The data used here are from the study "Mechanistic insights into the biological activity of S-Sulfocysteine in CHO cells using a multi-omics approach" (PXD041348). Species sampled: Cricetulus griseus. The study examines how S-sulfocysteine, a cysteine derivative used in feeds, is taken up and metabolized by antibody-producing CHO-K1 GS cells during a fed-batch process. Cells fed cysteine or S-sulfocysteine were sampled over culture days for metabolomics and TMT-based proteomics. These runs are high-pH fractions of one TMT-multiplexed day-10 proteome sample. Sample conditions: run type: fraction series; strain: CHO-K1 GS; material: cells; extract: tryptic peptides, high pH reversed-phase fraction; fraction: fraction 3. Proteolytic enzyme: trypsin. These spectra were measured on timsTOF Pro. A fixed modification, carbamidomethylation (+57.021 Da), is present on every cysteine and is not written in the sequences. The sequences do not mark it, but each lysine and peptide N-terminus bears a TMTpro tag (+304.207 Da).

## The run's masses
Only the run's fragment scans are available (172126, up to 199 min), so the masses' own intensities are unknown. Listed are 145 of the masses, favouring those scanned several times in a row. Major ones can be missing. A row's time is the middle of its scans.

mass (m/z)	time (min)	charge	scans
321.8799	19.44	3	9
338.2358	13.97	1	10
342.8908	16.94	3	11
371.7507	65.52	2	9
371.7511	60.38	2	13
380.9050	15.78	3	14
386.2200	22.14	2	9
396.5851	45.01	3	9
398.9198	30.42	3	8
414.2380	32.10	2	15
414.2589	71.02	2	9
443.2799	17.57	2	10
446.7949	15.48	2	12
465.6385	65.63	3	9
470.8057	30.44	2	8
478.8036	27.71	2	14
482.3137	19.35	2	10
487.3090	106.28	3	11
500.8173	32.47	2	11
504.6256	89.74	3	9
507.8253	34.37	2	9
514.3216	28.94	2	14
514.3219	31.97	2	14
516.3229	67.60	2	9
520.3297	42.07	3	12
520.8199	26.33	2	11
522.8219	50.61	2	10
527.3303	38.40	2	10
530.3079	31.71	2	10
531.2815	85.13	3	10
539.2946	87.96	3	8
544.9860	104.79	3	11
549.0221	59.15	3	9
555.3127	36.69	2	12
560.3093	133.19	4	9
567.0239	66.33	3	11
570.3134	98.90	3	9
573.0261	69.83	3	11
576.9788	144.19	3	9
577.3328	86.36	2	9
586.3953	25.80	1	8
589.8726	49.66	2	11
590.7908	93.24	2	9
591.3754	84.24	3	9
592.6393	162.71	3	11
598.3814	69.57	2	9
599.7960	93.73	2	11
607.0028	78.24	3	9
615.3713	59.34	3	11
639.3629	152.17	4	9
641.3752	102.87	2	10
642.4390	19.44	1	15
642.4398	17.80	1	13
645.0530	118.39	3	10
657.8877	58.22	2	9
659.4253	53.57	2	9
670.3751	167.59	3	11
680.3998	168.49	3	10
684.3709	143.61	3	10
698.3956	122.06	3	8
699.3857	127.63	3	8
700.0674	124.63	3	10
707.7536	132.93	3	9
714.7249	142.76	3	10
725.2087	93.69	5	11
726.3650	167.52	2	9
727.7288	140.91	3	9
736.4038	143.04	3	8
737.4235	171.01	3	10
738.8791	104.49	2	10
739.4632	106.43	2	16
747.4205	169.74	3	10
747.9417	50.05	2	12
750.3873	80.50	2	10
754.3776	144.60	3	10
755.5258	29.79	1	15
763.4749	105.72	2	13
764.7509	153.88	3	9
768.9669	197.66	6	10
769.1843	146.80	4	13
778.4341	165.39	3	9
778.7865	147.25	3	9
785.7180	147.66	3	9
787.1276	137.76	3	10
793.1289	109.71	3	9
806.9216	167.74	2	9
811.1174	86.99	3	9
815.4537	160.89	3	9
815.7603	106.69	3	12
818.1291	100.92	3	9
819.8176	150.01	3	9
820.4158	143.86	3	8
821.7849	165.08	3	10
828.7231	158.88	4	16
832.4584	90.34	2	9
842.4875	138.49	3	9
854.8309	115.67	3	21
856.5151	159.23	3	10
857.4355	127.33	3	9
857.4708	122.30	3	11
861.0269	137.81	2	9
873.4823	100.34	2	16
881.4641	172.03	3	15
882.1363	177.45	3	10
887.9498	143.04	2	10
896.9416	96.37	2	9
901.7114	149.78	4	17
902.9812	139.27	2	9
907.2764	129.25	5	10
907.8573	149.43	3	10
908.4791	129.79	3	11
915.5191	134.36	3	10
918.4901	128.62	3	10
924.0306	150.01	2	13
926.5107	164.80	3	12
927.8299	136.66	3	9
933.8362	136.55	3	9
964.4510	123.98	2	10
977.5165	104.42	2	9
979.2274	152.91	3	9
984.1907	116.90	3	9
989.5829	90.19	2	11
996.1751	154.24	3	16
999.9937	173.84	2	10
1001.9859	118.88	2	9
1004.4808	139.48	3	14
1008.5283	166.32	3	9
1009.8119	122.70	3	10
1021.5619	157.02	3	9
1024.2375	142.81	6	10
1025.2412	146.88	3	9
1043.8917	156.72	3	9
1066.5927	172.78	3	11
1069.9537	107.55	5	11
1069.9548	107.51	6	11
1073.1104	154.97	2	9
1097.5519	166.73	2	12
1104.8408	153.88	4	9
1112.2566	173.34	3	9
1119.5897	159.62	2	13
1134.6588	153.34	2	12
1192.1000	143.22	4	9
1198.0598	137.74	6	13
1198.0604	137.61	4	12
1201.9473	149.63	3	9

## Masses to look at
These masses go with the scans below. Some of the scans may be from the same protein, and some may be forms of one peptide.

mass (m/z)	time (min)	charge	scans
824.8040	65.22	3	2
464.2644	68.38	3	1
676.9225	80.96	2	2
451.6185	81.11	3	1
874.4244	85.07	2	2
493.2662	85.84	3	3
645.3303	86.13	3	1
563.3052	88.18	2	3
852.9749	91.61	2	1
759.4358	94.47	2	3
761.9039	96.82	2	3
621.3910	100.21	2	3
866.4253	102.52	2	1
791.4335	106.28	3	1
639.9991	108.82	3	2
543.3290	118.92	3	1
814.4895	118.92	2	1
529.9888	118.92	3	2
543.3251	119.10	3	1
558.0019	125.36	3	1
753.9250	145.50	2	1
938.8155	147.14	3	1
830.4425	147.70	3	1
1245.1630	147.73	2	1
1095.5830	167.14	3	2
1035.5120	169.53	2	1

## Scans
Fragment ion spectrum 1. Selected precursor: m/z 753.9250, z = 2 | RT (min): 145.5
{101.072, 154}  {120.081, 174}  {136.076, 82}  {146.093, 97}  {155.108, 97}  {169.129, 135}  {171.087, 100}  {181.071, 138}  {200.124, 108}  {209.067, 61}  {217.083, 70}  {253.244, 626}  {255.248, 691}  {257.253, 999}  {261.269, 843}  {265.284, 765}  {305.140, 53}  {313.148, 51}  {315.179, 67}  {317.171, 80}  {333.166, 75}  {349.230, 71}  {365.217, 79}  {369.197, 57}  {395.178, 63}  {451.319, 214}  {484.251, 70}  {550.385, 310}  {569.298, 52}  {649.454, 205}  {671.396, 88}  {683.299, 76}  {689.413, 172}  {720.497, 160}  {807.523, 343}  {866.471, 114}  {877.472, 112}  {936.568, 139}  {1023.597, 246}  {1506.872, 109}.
Interpreted peaks:
451.319	y1+
550.385	y2+
649.454	y3+
720.497	y4+
807.523	y5+
Putative peptide: M[Oxidation]TM[Oxidation]SAVVK (prob. 80%); other (prob. 20%)
Source protein: DNA-directed RNA polymerase III subunit RPC3 (Polr3c, G3H2R8), if the peptide is right

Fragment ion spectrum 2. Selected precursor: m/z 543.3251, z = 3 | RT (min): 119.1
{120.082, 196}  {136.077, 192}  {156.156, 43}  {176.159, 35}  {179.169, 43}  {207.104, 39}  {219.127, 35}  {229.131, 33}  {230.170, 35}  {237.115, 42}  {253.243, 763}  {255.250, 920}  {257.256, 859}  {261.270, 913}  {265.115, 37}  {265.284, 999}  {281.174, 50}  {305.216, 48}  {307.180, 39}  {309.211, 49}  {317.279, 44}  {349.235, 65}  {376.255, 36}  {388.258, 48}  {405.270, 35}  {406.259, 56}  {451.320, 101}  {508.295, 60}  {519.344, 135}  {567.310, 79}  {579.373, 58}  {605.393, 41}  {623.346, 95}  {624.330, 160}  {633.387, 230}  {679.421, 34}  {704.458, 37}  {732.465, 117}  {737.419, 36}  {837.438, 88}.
Interpreted peaks:
120.082	imm F
305.216	whole tag
451.320	y1+
579.373	y3+
623.346	b3+
837.438	b5+
Putative peptide: GFNVDLVAGK (prob. 90%)
Source protein: Galectin (Lgals8, G3HWD9)

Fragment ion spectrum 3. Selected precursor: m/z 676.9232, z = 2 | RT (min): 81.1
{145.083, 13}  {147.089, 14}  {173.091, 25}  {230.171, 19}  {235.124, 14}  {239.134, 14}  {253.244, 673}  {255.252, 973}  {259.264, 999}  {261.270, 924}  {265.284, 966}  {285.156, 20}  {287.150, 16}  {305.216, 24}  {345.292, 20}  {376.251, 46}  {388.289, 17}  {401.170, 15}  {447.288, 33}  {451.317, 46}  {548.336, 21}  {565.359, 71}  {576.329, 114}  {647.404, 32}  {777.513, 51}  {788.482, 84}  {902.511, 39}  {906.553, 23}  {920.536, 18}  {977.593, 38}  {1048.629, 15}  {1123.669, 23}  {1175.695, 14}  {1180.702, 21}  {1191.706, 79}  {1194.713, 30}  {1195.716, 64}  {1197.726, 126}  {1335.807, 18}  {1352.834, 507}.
Interpreted peaks:
305.216	whole tag
376.251	b1+
447.288	b2+
451.317	y1+
548.336	a3+
565.359	y2+
576.329	b3+
777.513	y4+
788.482	b5+
906.553	y5+
977.593	y6+
1352.834	precursor+
Putative peptide: AAEVLNK (prob. 90%)
Source protein: Heterogeneous nuclear ribonucleoprotein M (Hnrnpm, A0A9J7JJE4)

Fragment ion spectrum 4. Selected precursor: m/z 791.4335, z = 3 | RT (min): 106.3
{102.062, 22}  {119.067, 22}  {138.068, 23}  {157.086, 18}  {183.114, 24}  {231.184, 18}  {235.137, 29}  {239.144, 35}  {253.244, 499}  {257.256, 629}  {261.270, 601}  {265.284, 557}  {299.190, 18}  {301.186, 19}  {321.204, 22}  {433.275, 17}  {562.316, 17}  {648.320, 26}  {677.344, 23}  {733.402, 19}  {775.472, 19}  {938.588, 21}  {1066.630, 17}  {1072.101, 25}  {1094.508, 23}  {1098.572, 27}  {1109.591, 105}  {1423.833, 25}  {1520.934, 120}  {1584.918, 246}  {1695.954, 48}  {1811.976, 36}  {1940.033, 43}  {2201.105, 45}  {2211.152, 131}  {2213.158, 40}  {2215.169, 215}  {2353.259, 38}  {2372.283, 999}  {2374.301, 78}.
Interpreted peaks:
433.275	b1+
562.316	b2+
677.344	b3+
938.588	y5+
1066.630	y6+
1094.508	b7+
1695.954	y12+
1940.033	y14+
2372.283	precursor+
Putative peptide: QEDGSLCLVQFPSRK (prob. 90%)
Source protein: Signal recognition particle 19 kDa protein (Srp19, A0A3L7I977)

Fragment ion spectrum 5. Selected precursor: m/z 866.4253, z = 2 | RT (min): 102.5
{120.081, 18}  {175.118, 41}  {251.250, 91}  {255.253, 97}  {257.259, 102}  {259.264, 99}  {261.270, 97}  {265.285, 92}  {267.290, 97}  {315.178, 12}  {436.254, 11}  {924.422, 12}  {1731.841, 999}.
Interpreted peaks:
120.081	imm F
175.118	y1+
436.254	b1+
924.422	y10+
1731.841	precursor+
Putative peptide: MGLAMGSAGGASFDR (prob. 60%); other (prob. 40%)
Source protein: Heterogeneous nuclear ribonucleoprotein M (Hnrnpm, A0A9J7JJE4), if the peptide is right

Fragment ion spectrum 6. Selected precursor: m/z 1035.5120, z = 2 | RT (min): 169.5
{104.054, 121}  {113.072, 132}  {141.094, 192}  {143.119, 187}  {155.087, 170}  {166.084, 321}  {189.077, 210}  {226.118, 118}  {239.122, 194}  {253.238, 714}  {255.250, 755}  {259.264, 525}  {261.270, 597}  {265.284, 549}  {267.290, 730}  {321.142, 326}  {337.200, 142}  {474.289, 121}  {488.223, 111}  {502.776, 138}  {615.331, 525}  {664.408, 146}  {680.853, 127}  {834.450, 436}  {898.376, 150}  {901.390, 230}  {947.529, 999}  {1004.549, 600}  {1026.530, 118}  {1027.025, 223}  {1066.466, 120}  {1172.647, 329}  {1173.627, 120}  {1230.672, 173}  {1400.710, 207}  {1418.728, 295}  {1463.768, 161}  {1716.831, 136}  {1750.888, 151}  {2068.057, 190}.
Interpreted peaks:
104.054	imm M
166.084	y1+
226.118	int GPA
834.450	b6+
898.376	y9+
947.529	b7+
1004.549	b8+
1066.466	y11+
1172.647	b10+
Putative peptide: GIGMGNLGPAGMGMEGIGF (prob. 90%)
Source protein: Heterogeneous nuclear ribonucleoprotein M (Hnrnpm, A0A9J7JJE4)

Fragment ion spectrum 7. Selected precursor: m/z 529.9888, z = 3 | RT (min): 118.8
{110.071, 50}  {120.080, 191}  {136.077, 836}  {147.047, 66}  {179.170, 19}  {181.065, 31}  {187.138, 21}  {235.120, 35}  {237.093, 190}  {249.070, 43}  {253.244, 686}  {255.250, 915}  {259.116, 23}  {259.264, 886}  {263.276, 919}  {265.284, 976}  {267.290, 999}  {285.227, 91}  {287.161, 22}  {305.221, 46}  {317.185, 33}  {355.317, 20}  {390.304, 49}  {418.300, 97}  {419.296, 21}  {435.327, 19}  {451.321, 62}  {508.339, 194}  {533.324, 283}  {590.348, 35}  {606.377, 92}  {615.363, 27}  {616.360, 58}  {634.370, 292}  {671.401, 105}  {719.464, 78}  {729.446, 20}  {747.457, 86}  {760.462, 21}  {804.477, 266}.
Interpreted peaks:
136.077	imm Y
390.304	a1+
418.300	b1+
451.321	y1+
508.339	y2+
533.324	b2+
606.377	a3+
616.360	b3-H2O+
634.370	b3+
671.401	y3+
719.464	a4+
729.446	b4-H2O+
747.457	b4+
804.477	b5+
Putative peptide: IDTLGIYGK (prob. 99%)
Source protein: Galectin (Lgals8, G3HWD9)

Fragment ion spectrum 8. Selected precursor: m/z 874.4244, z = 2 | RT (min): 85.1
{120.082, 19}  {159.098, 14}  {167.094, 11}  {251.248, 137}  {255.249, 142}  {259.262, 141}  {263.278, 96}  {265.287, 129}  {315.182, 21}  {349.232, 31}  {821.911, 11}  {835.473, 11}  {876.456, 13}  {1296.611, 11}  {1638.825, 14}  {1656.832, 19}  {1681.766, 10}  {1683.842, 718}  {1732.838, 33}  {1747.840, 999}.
Interpreted peaks:
120.082	imm F
1296.611	y14+
1747.840	precursor+
Putative peptide: M[Oxidation]GLAMGSAGGASFDR (prob. 55%); other (prob. 45%)
Source protein: Heterogeneous nuclear ribonucleoprotein M (Hnrnpm, A0A9J7JJE4), if the peptide is right

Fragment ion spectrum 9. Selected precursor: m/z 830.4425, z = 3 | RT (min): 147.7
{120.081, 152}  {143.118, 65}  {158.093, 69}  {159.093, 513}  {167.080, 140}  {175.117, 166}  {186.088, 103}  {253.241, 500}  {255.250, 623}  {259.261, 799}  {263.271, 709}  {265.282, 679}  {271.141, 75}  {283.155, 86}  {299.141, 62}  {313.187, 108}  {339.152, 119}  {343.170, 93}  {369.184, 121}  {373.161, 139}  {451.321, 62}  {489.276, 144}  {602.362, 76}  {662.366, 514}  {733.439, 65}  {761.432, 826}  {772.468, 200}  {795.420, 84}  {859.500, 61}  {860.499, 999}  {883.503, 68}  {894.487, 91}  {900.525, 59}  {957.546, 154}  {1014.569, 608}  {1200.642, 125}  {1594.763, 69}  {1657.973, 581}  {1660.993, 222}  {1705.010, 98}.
Interpreted peaks:
158.093	y1-NH3+
159.093	imm W
175.117	y1+
186.088	int GQ
489.276	y5+
602.362	y6+
662.366	b3+
733.439	a4+
761.432	b4+
772.468	y8+
860.499	b5+
883.503	y9-NH3+
900.525	y9+
957.546	b6+
1014.569	y11+
1200.642	y12+
Putative peptide: EVEVVPSNMWGGQGLLGASVR (prob. 99%)
Source protein: Golgi reassembly-stacking protein 1 (I79_013218, G3HQW2)

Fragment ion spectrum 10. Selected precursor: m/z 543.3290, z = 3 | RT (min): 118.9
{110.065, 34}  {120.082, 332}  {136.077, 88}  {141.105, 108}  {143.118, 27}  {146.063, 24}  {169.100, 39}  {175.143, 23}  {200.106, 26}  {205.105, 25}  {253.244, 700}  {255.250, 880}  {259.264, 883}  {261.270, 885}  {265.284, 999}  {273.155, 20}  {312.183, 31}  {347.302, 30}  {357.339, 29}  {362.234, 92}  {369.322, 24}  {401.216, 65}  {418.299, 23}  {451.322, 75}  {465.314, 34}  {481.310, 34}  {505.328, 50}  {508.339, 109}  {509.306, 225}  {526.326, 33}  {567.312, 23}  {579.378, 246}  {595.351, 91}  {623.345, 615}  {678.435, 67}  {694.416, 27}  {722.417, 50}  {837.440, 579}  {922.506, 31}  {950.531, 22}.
The same precursor as scan 2 and at about the same time. Shared peaks include scan 2's b3+, b5+, y1+ and y3+.
Interpreted peaks:
120.082	imm F
362.234	b1+
451.322	y1+
481.310	a2+
508.339	y2+
509.306	b2+
579.378	y3+
595.351	a3+
623.345	b3+
678.435	y4+
694.416	a4+
722.417	b4+
837.440	b5+
950.531	b6+
Putative peptide: GFNVDLVAGK (prob. 99%)
Source protein: Galectin (Lgals8, G3HWD9)

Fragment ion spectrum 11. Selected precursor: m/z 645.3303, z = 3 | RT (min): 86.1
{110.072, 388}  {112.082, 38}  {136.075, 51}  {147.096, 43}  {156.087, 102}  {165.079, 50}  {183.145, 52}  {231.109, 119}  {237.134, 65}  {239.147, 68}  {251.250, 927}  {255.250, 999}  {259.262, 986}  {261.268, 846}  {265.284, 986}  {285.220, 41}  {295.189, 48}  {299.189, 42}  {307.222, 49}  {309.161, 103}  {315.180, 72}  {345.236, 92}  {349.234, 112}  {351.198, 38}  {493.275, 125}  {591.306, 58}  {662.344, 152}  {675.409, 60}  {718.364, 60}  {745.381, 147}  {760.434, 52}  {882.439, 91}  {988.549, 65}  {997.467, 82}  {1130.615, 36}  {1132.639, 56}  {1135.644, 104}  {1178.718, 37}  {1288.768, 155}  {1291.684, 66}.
Interpreted peaks:
110.072	imm H
493.275	b2+
591.306	y5+
662.344	y6+
745.381	y7-CH4SO+
760.434	b5+
882.439	y8-CH4SO+
988.549	b7+
997.467	y9-CH4SO+
Putative peptide: MGPIGLDHM[Oxidation]ASSIER (prob. 80%); MGPLGLDHM[Oxidation]ASSIER (prob. 10%)
The sequence fits with Ile and with Leu.
Source protein: Heterogeneous nuclear ribonucleoprotein M (Hnrnpm, A0A9J7JJE4)

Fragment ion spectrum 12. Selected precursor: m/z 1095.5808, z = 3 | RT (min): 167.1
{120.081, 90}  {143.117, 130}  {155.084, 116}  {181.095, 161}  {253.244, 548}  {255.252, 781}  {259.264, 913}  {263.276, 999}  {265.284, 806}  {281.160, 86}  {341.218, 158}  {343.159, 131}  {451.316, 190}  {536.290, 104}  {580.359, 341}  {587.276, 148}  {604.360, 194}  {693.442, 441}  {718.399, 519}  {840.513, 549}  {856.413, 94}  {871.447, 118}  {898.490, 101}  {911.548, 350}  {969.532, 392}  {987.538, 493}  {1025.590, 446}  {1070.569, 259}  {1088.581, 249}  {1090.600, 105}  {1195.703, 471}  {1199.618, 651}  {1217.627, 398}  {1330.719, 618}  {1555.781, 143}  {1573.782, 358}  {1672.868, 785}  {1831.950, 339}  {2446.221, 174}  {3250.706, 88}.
Interpreted peaks:
120.081	imm F
341.218	int AVGL
343.159	int VEN
451.316	y1+
580.359	y2+
604.360	b3+
693.442	y3+
718.399	b4+
840.513	y4+
898.490	b6-H2O+
911.548	y5+
969.532	b7-H2O+
987.538	b7+
1025.590	y6+
1070.569	b8-H2O+
1088.581	b8+
1195.703	y8+
1199.618	b9-H2O+
1217.627	b9+
1330.719	b10+
1555.781	b12-H2O+
1573.782	b12+
1672.868	b13+
Putative peptide: AVENPTATEIQDVCSAVGLNAFLEK (prob. 99%)
Source protein: Signal recognition particle 19 kDa protein (Srp19, A0A3L7I977)

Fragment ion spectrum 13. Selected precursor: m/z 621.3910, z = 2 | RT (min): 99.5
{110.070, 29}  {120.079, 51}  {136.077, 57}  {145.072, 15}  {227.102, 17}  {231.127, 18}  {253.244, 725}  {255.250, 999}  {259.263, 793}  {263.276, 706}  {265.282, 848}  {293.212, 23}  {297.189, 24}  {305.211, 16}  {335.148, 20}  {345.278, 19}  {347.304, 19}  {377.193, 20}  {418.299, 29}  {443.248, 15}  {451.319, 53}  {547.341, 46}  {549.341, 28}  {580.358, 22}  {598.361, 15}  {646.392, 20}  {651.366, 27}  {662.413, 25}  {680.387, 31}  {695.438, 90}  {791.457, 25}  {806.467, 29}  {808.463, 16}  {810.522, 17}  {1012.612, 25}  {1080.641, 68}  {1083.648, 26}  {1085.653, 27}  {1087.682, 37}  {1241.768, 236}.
Interpreted peaks: -
Putative peptide: unidentified

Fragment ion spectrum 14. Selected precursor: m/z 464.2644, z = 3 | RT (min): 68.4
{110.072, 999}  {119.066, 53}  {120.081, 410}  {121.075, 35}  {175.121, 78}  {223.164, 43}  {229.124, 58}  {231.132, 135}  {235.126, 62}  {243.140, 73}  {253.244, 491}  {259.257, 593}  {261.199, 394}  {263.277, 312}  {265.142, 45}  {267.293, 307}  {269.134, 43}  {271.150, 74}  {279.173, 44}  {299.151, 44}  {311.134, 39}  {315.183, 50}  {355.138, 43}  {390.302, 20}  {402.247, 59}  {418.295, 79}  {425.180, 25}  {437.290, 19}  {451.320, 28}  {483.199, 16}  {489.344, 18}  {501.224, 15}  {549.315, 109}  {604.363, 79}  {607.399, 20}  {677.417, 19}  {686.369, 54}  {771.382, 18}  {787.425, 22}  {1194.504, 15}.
Interpreted peaks:
110.072	imm H
120.081	imm F
175.121	y1+
390.302	a1+
402.247	y3+
418.295	b1+
425.180	int ADTH
489.344	b2+
549.315	y4+
604.363	b3+
686.369	y5+
787.425	y6+
Putative peptide: LADTHFVQR (prob. 99%)
Source protein: DNA-directed RNA polymerase III subunit RPC3 (Polr3c, G3H2R8)

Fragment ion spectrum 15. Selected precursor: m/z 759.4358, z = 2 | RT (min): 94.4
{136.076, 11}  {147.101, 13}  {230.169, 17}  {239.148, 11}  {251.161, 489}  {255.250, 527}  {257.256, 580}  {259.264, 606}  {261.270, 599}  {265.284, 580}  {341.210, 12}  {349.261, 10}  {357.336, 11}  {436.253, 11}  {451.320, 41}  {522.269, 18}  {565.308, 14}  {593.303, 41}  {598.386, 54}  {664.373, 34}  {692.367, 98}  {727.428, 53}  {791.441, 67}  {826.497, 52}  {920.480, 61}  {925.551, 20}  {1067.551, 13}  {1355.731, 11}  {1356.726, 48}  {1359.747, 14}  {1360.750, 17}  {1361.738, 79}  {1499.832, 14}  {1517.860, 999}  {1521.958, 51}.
Interpreted peaks:
451.320	y1+
522.269	b2+
565.308	a3+
593.303	b3+
598.386	y2+
664.373	a4+
692.367	b4+
727.428	y3+
791.441	b5+
826.497	y4+
920.480	b6+
925.551	y5+
1067.551	b7+
1517.860	precursor+
Putative peptide: GCAVVEFK (prob. 90%)
Source protein: Heterogeneous nuclear ribonucleoprotein M (Hnrnpm, A0A9J7JJE4)

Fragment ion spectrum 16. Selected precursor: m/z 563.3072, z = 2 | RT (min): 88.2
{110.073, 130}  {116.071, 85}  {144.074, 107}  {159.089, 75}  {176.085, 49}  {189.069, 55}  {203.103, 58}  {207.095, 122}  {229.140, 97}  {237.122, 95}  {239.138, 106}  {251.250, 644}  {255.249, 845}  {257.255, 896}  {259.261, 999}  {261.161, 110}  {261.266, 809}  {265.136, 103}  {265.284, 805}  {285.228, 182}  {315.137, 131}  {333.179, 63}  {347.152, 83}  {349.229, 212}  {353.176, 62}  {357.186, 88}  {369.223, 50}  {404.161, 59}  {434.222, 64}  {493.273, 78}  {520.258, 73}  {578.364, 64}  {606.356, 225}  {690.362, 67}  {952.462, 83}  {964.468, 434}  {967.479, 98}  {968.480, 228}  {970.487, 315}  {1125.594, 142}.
Interpreted peaks:
404.161	y3-NH3+
493.273	b2+
520.258	y4+
578.364	a3+
606.356	b3+
690.362	y6+
Putative peptide: MGLVMDR (prob. 90%)
Source protein: Heterogeneous nuclear ribonucleoprotein M (Hnrnpm, A0A9J7JJE4)

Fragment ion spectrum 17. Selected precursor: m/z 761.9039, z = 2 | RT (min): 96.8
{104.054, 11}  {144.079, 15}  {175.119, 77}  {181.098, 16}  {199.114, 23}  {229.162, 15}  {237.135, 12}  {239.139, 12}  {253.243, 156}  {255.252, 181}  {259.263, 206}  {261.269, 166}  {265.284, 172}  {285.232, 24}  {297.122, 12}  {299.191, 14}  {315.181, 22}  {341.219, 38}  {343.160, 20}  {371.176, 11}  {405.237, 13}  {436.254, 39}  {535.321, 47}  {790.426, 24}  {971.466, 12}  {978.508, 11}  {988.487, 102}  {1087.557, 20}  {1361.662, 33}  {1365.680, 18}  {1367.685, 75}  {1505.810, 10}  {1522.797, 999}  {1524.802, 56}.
Interpreted peaks:
104.054	imm M
175.119	y1+
436.254	b1+
535.321	b2+
971.466	y10-NH3+
978.508	b7+
988.487	y10+
1087.557	y11+
1522.797	precursor+
Putative peptide: MVPTGMGAGLER (prob. 90%)
Source protein: Heterogeneous nuclear ribonucleoprotein M (Hnrnpm, A0A9J7JJE4)

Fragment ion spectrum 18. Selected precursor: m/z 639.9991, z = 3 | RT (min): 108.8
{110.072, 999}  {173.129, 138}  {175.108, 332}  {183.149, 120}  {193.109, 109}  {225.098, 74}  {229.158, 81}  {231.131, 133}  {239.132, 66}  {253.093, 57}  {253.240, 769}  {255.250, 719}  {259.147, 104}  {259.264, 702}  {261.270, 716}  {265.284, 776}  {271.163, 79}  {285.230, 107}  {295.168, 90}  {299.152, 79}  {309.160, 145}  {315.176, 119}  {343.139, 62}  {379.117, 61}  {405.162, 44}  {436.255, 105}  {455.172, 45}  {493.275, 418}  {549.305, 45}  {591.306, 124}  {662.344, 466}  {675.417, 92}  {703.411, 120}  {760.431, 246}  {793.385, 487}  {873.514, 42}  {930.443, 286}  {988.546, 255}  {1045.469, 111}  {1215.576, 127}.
Interpreted peaks:
110.072	imm H
436.255	b1+
455.172	int DHMA
493.275	b2+
591.306	y5+
662.344	y6+
675.417	a4+
703.411	b4+
760.431	b5+
793.385	y7+
873.514	b6+
930.443	y8+
988.546	b7+
1045.469	y9+
1215.576	y11+
Putative peptide: MGPIGLDHMASSIER (prob. 90%); MGPLGLDHMASSIER (prob. 10%)
The sequence fits with Ile and with Leu.
Source protein: Heterogeneous nuclear ribonucleoprotein M (Hnrnpm, A0A9J7JJE4)

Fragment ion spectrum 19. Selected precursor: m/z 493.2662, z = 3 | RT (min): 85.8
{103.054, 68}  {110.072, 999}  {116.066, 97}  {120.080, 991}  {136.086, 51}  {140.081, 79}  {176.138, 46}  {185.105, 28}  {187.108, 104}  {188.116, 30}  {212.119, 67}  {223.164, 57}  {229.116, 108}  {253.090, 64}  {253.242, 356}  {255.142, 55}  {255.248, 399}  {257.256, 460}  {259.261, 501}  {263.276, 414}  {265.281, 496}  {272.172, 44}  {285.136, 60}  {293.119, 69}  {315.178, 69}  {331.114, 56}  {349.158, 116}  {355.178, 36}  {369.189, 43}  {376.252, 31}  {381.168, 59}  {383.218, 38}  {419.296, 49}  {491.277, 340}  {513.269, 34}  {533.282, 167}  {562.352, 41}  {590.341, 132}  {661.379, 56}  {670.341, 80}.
Interpreted peaks:
110.072	imm H
120.080	imm F
255.142	y2-NH3+
272.172	y2+
285.136	int FH
369.189	y3-NH3+
376.252	b1+
491.277	b2+
533.282	y4+
562.352	a3+
590.341	b3+
661.379	b4+
670.341	y5+
Putative peptide: ADVAFHFNPR (prob. 99%)
Source protein: Galectin (Lgals8, G3HWD9)

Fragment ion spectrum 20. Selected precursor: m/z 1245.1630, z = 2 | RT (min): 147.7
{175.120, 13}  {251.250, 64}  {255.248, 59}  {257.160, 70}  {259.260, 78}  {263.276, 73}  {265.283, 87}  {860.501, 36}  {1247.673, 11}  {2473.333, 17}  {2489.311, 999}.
Interpreted peaks:
175.120	y1+
257.160	y2-NH3+
860.501	b5+
2489.311	precursor+
Putative peptide: EVEVVPSNMWGGQGLLGASVR (prob. 60%); other (prob. 40%)
Source protein: Golgi reassembly-stacking protein 1 (I79_013218, G3HQW2), if the peptide is right

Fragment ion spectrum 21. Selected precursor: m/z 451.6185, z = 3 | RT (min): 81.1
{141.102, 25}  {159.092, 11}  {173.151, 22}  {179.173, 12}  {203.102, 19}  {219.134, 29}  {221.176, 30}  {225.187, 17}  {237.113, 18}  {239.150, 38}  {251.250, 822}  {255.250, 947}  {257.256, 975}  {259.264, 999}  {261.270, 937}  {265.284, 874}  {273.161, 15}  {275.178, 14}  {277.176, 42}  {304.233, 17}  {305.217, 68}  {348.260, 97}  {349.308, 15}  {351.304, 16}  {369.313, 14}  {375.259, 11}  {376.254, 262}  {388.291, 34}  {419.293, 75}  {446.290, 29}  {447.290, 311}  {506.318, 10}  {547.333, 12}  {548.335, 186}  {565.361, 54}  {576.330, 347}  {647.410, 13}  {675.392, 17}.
The same neutral mass as scan 3, in a different charge state and at about the same time. Recurring here: that scan's b1+, b2+, b3+ and y2+.
Interpreted peaks:
348.260	a1+
376.254	b1+
419.293	a2+
447.290	b2+
548.335	a3+
565.361	y2+
576.330	b3+
675.392	b4+
Putative peptide: AAEVLNK (prob. 95%)
Source protein: Heterogeneous nuclear ribonucleoprotein M (Hnrnpm, A0A9J7JJE4)

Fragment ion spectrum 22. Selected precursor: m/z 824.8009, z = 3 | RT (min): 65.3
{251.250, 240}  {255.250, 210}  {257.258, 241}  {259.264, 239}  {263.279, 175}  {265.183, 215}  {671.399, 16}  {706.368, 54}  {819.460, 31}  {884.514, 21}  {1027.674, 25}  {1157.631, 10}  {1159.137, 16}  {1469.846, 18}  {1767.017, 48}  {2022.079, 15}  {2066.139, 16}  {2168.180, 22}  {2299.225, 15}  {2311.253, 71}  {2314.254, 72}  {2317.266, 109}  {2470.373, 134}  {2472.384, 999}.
Interpreted peaks:
671.399	y7++
706.368	b5+
1027.674	y4+
1469.846	y8+
1767.017	y11+
2022.079	b15+
2472.384	precursor+
Putative peptide: TGGADPSLQQGEGSKK (prob. 90%)
Source protein: Signal recognition particle 19 kDa protein (Srp19, A0A3L7I977)

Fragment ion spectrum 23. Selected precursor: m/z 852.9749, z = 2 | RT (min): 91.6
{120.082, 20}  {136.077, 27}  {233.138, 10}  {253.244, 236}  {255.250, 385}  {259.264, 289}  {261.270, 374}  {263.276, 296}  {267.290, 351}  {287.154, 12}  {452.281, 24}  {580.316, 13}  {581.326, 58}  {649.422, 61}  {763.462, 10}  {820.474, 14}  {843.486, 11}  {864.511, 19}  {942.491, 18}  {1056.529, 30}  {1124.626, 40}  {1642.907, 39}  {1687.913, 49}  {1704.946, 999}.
Interpreted peaks:
120.082	imm F
136.077	imm Y
452.281	b1+
581.326	b2+
649.422	y3+
763.462	y4+
864.511	y5+
942.491	b5+
1056.529	b6+
1124.626	y7+
1704.946	precursor+
Putative peptide: FEPYTNPTK (prob. 90%)
Source protein: Heterogeneous nuclear ribonucleoprotein M (Hnrnpm, A0A9J7JJE4)

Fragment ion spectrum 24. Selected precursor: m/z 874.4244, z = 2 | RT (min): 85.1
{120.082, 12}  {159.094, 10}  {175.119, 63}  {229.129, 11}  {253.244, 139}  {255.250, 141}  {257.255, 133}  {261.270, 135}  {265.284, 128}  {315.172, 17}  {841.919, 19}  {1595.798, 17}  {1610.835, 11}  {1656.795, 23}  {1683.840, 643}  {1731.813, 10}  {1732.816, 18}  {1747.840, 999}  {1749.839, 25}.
Interpreted peaks:
120.082	imm F
175.119	y1+
1747.840	precursor+
Putative peptide: M[Oxidation]GLAMGSAGGASFDR (prob. 35%); MGLAM[Oxidation]GSAGGASFDR (prob. 25%); other (prob. 40%)
The site of the modification is ambiguous.
Source protein: Heterogeneous nuclear ribonucleoprotein M (Hnrnpm, A0A9J7JJE4), if the peptide is right

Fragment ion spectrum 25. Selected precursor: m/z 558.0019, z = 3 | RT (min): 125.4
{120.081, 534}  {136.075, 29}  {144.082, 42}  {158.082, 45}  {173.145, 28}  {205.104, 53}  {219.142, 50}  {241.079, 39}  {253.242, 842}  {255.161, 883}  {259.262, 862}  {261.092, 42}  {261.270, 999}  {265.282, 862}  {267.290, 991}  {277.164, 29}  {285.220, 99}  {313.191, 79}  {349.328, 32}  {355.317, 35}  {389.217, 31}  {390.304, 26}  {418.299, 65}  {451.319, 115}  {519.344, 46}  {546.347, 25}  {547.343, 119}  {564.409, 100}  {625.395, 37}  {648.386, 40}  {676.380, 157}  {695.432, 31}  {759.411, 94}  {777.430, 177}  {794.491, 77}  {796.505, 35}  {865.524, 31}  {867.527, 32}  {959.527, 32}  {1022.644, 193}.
Interpreted peaks:
390.304	a1+
418.299	b1+
451.319	y1+
519.344	a2+
547.343	b2+
564.409	y2+
648.386	a3+
676.380	b3+
695.432	y3+
759.411	b4-H2O+
777.430	b4+
796.505	y4+
959.527	b6-H2O+
Putative peptide: LEETVTMLK (prob. 90%)
Source protein: Glucoside xylosyltransferase 1 (Gxylt1, A0A9J7JBZ7)

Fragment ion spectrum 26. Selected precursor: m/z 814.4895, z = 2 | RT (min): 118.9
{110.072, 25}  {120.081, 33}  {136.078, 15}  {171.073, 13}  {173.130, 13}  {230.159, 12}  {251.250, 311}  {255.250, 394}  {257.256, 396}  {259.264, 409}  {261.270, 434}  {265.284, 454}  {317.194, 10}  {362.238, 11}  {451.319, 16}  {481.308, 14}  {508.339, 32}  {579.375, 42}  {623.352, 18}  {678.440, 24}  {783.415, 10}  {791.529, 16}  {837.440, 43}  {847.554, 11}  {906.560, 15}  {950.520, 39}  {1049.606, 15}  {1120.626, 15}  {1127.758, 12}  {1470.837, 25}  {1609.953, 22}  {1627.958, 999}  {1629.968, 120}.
Same neutral mass as scan 10, at another charge and at about the same time. Shared peaks include that scan's b1+, b3+, b5+, b6+, y1+, y2+, y3+ and y4+.
Interpreted peaks:
120.081	imm F
362.238	b1+
451.319	y1+
481.308	a2+
508.339	y2+
579.375	y3+
623.352	b3+
678.440	y4+
791.529	y5+
837.440	b5+
906.560	y6+
950.520	b6+
1049.606	b7+
1120.626	b8+
1627.958	precursor+
Putative peptide: GFNVDLVAGK (prob. 90%)
Source protein: Galectin (Lgals8, G3HWD9)

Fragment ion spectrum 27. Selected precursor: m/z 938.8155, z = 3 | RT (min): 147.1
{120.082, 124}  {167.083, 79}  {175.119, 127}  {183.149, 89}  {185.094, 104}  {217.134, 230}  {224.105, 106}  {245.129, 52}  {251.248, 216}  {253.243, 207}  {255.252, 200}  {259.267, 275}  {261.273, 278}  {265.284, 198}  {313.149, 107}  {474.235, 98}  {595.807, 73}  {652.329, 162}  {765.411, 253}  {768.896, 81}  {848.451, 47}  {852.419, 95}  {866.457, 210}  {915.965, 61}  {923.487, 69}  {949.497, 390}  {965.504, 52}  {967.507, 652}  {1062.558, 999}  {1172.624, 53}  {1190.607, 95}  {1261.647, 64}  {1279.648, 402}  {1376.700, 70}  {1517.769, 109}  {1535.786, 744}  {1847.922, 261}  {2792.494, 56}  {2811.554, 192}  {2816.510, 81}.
Interpreted peaks:
120.082	imm F
175.119	y1+
217.134	int PF-CO
245.129	int PF
313.149	int PSGA
474.235	int PFTQ
595.807	y10++
652.329	b3+
765.411	b4+
848.451	b5-H2O+
852.419	y7+
866.457	b5+
949.497	b6-H2O+
965.504	y8+
967.507	b6+
1062.558	y9+
1190.607	y10+
1261.647	b10-H2O+
1279.648	b10+
1376.700	b11+
1517.769	y13-H2O+
1535.786	y13+
1847.922	y17+
Putative peptide: MSEITTPSGAPFTQPLSSNEIFR (prob. 99%)
Source protein: DNA-directed RNA polymerase III subunit RPC3 (Polr3c, G3H2R8)

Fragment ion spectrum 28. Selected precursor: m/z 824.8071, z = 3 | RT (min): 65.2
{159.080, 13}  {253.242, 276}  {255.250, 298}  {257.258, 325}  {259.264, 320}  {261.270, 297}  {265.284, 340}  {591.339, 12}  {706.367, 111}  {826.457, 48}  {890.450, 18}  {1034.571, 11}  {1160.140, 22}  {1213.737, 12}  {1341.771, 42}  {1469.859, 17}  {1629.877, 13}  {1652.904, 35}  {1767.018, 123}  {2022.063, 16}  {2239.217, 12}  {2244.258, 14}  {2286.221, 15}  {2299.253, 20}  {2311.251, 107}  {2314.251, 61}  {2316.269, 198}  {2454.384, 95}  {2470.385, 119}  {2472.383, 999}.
Same precursor as scan 22 and at about the same time. Recurring here: that scan's b5+, b15+, y8+ and y11+.
Interpreted peaks:
591.339	b4+
706.367	b5+
890.450	b7+
1213.737	y6+
1469.859	y8+
1767.018	y11+
2022.063	b15+
2472.383	precursor+
Putative peptide: TGGADPSLQQGEGSKK (prob. 90%)
Source protein: Signal recognition particle 19 kDa protein (Srp19, A0A3L7I977)

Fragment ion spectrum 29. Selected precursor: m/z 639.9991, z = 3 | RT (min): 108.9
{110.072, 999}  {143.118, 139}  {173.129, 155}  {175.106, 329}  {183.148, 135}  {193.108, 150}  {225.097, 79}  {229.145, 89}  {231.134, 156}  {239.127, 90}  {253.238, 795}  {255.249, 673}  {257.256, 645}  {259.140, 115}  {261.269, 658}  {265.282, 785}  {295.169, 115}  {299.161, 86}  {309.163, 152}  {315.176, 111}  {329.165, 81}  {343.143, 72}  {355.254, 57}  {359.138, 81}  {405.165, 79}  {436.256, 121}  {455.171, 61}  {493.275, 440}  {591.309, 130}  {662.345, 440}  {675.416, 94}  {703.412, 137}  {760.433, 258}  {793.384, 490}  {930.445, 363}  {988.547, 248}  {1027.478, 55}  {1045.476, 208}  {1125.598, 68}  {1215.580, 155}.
Same precursor as scan 18 and at about the same time. Recurring here: scan 18's b5+, b7+, y5+, y6+, y7+, y8+, y9+ and y11+.
Interpreted peaks:
110.072	imm H
436.256	b1+
455.171	int DHMA
493.275	b2+
591.309	y5+
662.345	y6+
675.416	a4+
703.412	b4+
760.433	b5+
793.384	y7+
930.445	y8+
988.547	b7+
1045.476	y9+
1125.598	b8+
1215.580	y11+
Putative peptide: MGPIGLDHMASSIER (prob. 90%); MGPLGLDHMASSIER (prob. 10%)
The sequence fits with Ile and with Leu.
Source protein: Heterogeneous nuclear ribonucleoprotein M (Hnrnpm, A0A9J7JJE4)

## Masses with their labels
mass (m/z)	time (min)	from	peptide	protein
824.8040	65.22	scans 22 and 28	TGGADPSLQQGEGSKK	Srp19
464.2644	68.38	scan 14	LADTHFVQR	Polr3c
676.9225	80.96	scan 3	AAEVLNK	Hnrnpm
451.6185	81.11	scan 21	AAEVLNK	Hnrnpm
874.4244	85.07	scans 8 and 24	M[Oxidation]GLAMGSAGGASFDR (uncertain)	Hnrnpm, if the peptide is right
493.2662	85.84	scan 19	ADVAFHFNPR	Lgals8
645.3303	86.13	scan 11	MGPIGLDHM[Oxidation]ASSIER (I or L uncertain)	Hnrnpm
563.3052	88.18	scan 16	MGLVMDR	Hnrnpm
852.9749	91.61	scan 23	FEPYTNPTK	Hnrnpm
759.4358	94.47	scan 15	GCAVVEFK	Hnrnpm
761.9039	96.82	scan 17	MVPTGMGAGLER	Hnrnpm
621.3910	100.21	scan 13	unknown	-
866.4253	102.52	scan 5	MGLAMGSAGGASFDR (uncertain)	Hnrnpm, if the peptide is right
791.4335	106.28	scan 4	QEDGSLCLVQFPSRK	Srp19
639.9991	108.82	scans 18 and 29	MGPIGLDHMASSIER	Hnrnpm
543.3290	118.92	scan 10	GFNVDLVAGK	Lgals8
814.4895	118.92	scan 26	GFNVDLVAGK	Lgals8
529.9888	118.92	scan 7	IDTLGIYGK	Lgals8
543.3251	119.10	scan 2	GFNVDLVAGK	Lgals8
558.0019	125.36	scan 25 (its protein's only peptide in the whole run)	LEETVTMLK	Gxylt1 (rests on one peptide)
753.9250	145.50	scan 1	M[Oxidation]TM[Oxidation]SAVVK (uncertain)	Polr3c, if the peptide is right
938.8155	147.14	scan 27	MSEITTPSGAPFTQPLSSNEIFR	Polr3c
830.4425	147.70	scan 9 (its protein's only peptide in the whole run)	EVEVVPSNMWGGQGLLGASVR	Golgi reassembly-stacking protein 1 (G3HQW2) (rests on one peptide)
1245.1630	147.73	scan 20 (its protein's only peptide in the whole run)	EVEVVPSNMWGGQGLLGASVR (uncertain)	Golgi reassembly-stacking protein 1 (G3HQW2), if the peptide is right (rests on one peptide)
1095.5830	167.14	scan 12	AVENPTATEIQDVCSAVGLNAFLEK	Srp19
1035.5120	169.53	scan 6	GIGMGNLGPAGMGMEGIGF	Hnrnpm

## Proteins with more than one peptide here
- Scans 2, 7, 10, 19 and 26: 3 peptides of Galectin (Lgals8, G3HWD9). These scans cover residues 59-68, 134-142 and 212-221 of its 316 residues.
- Scans 3, 6, 11, 15, 16, 17, 18, 21, 23 and 29: 7 peptides of Heterogeneous nuclear ribonucleoprotein M (Hnrnpm, A0A9J7JJE4). These scans cover residues 61-69, 113-120, 128-134, 323-341, 437-443, 457-471 and 532-543 of its 730 residues. Scans 5, 8 and 24 may belong here too.
- Scans 4, 12, 22 and 28: 3 peptides of Signal recognition particle 19 kDa protein (Srp19, A0A3L7I977). These scans cover residues 40-64, 88-102 and 122-137 of its 144 residues.
- Scans 14 and 27: 2 peptides of DNA-directed RNA polymerase III subunit RPC3 (Polr3c, G3H2R8). These scans cover residues 151-159 and 272-294 of its 533 residues. Scan 1 may belong here too.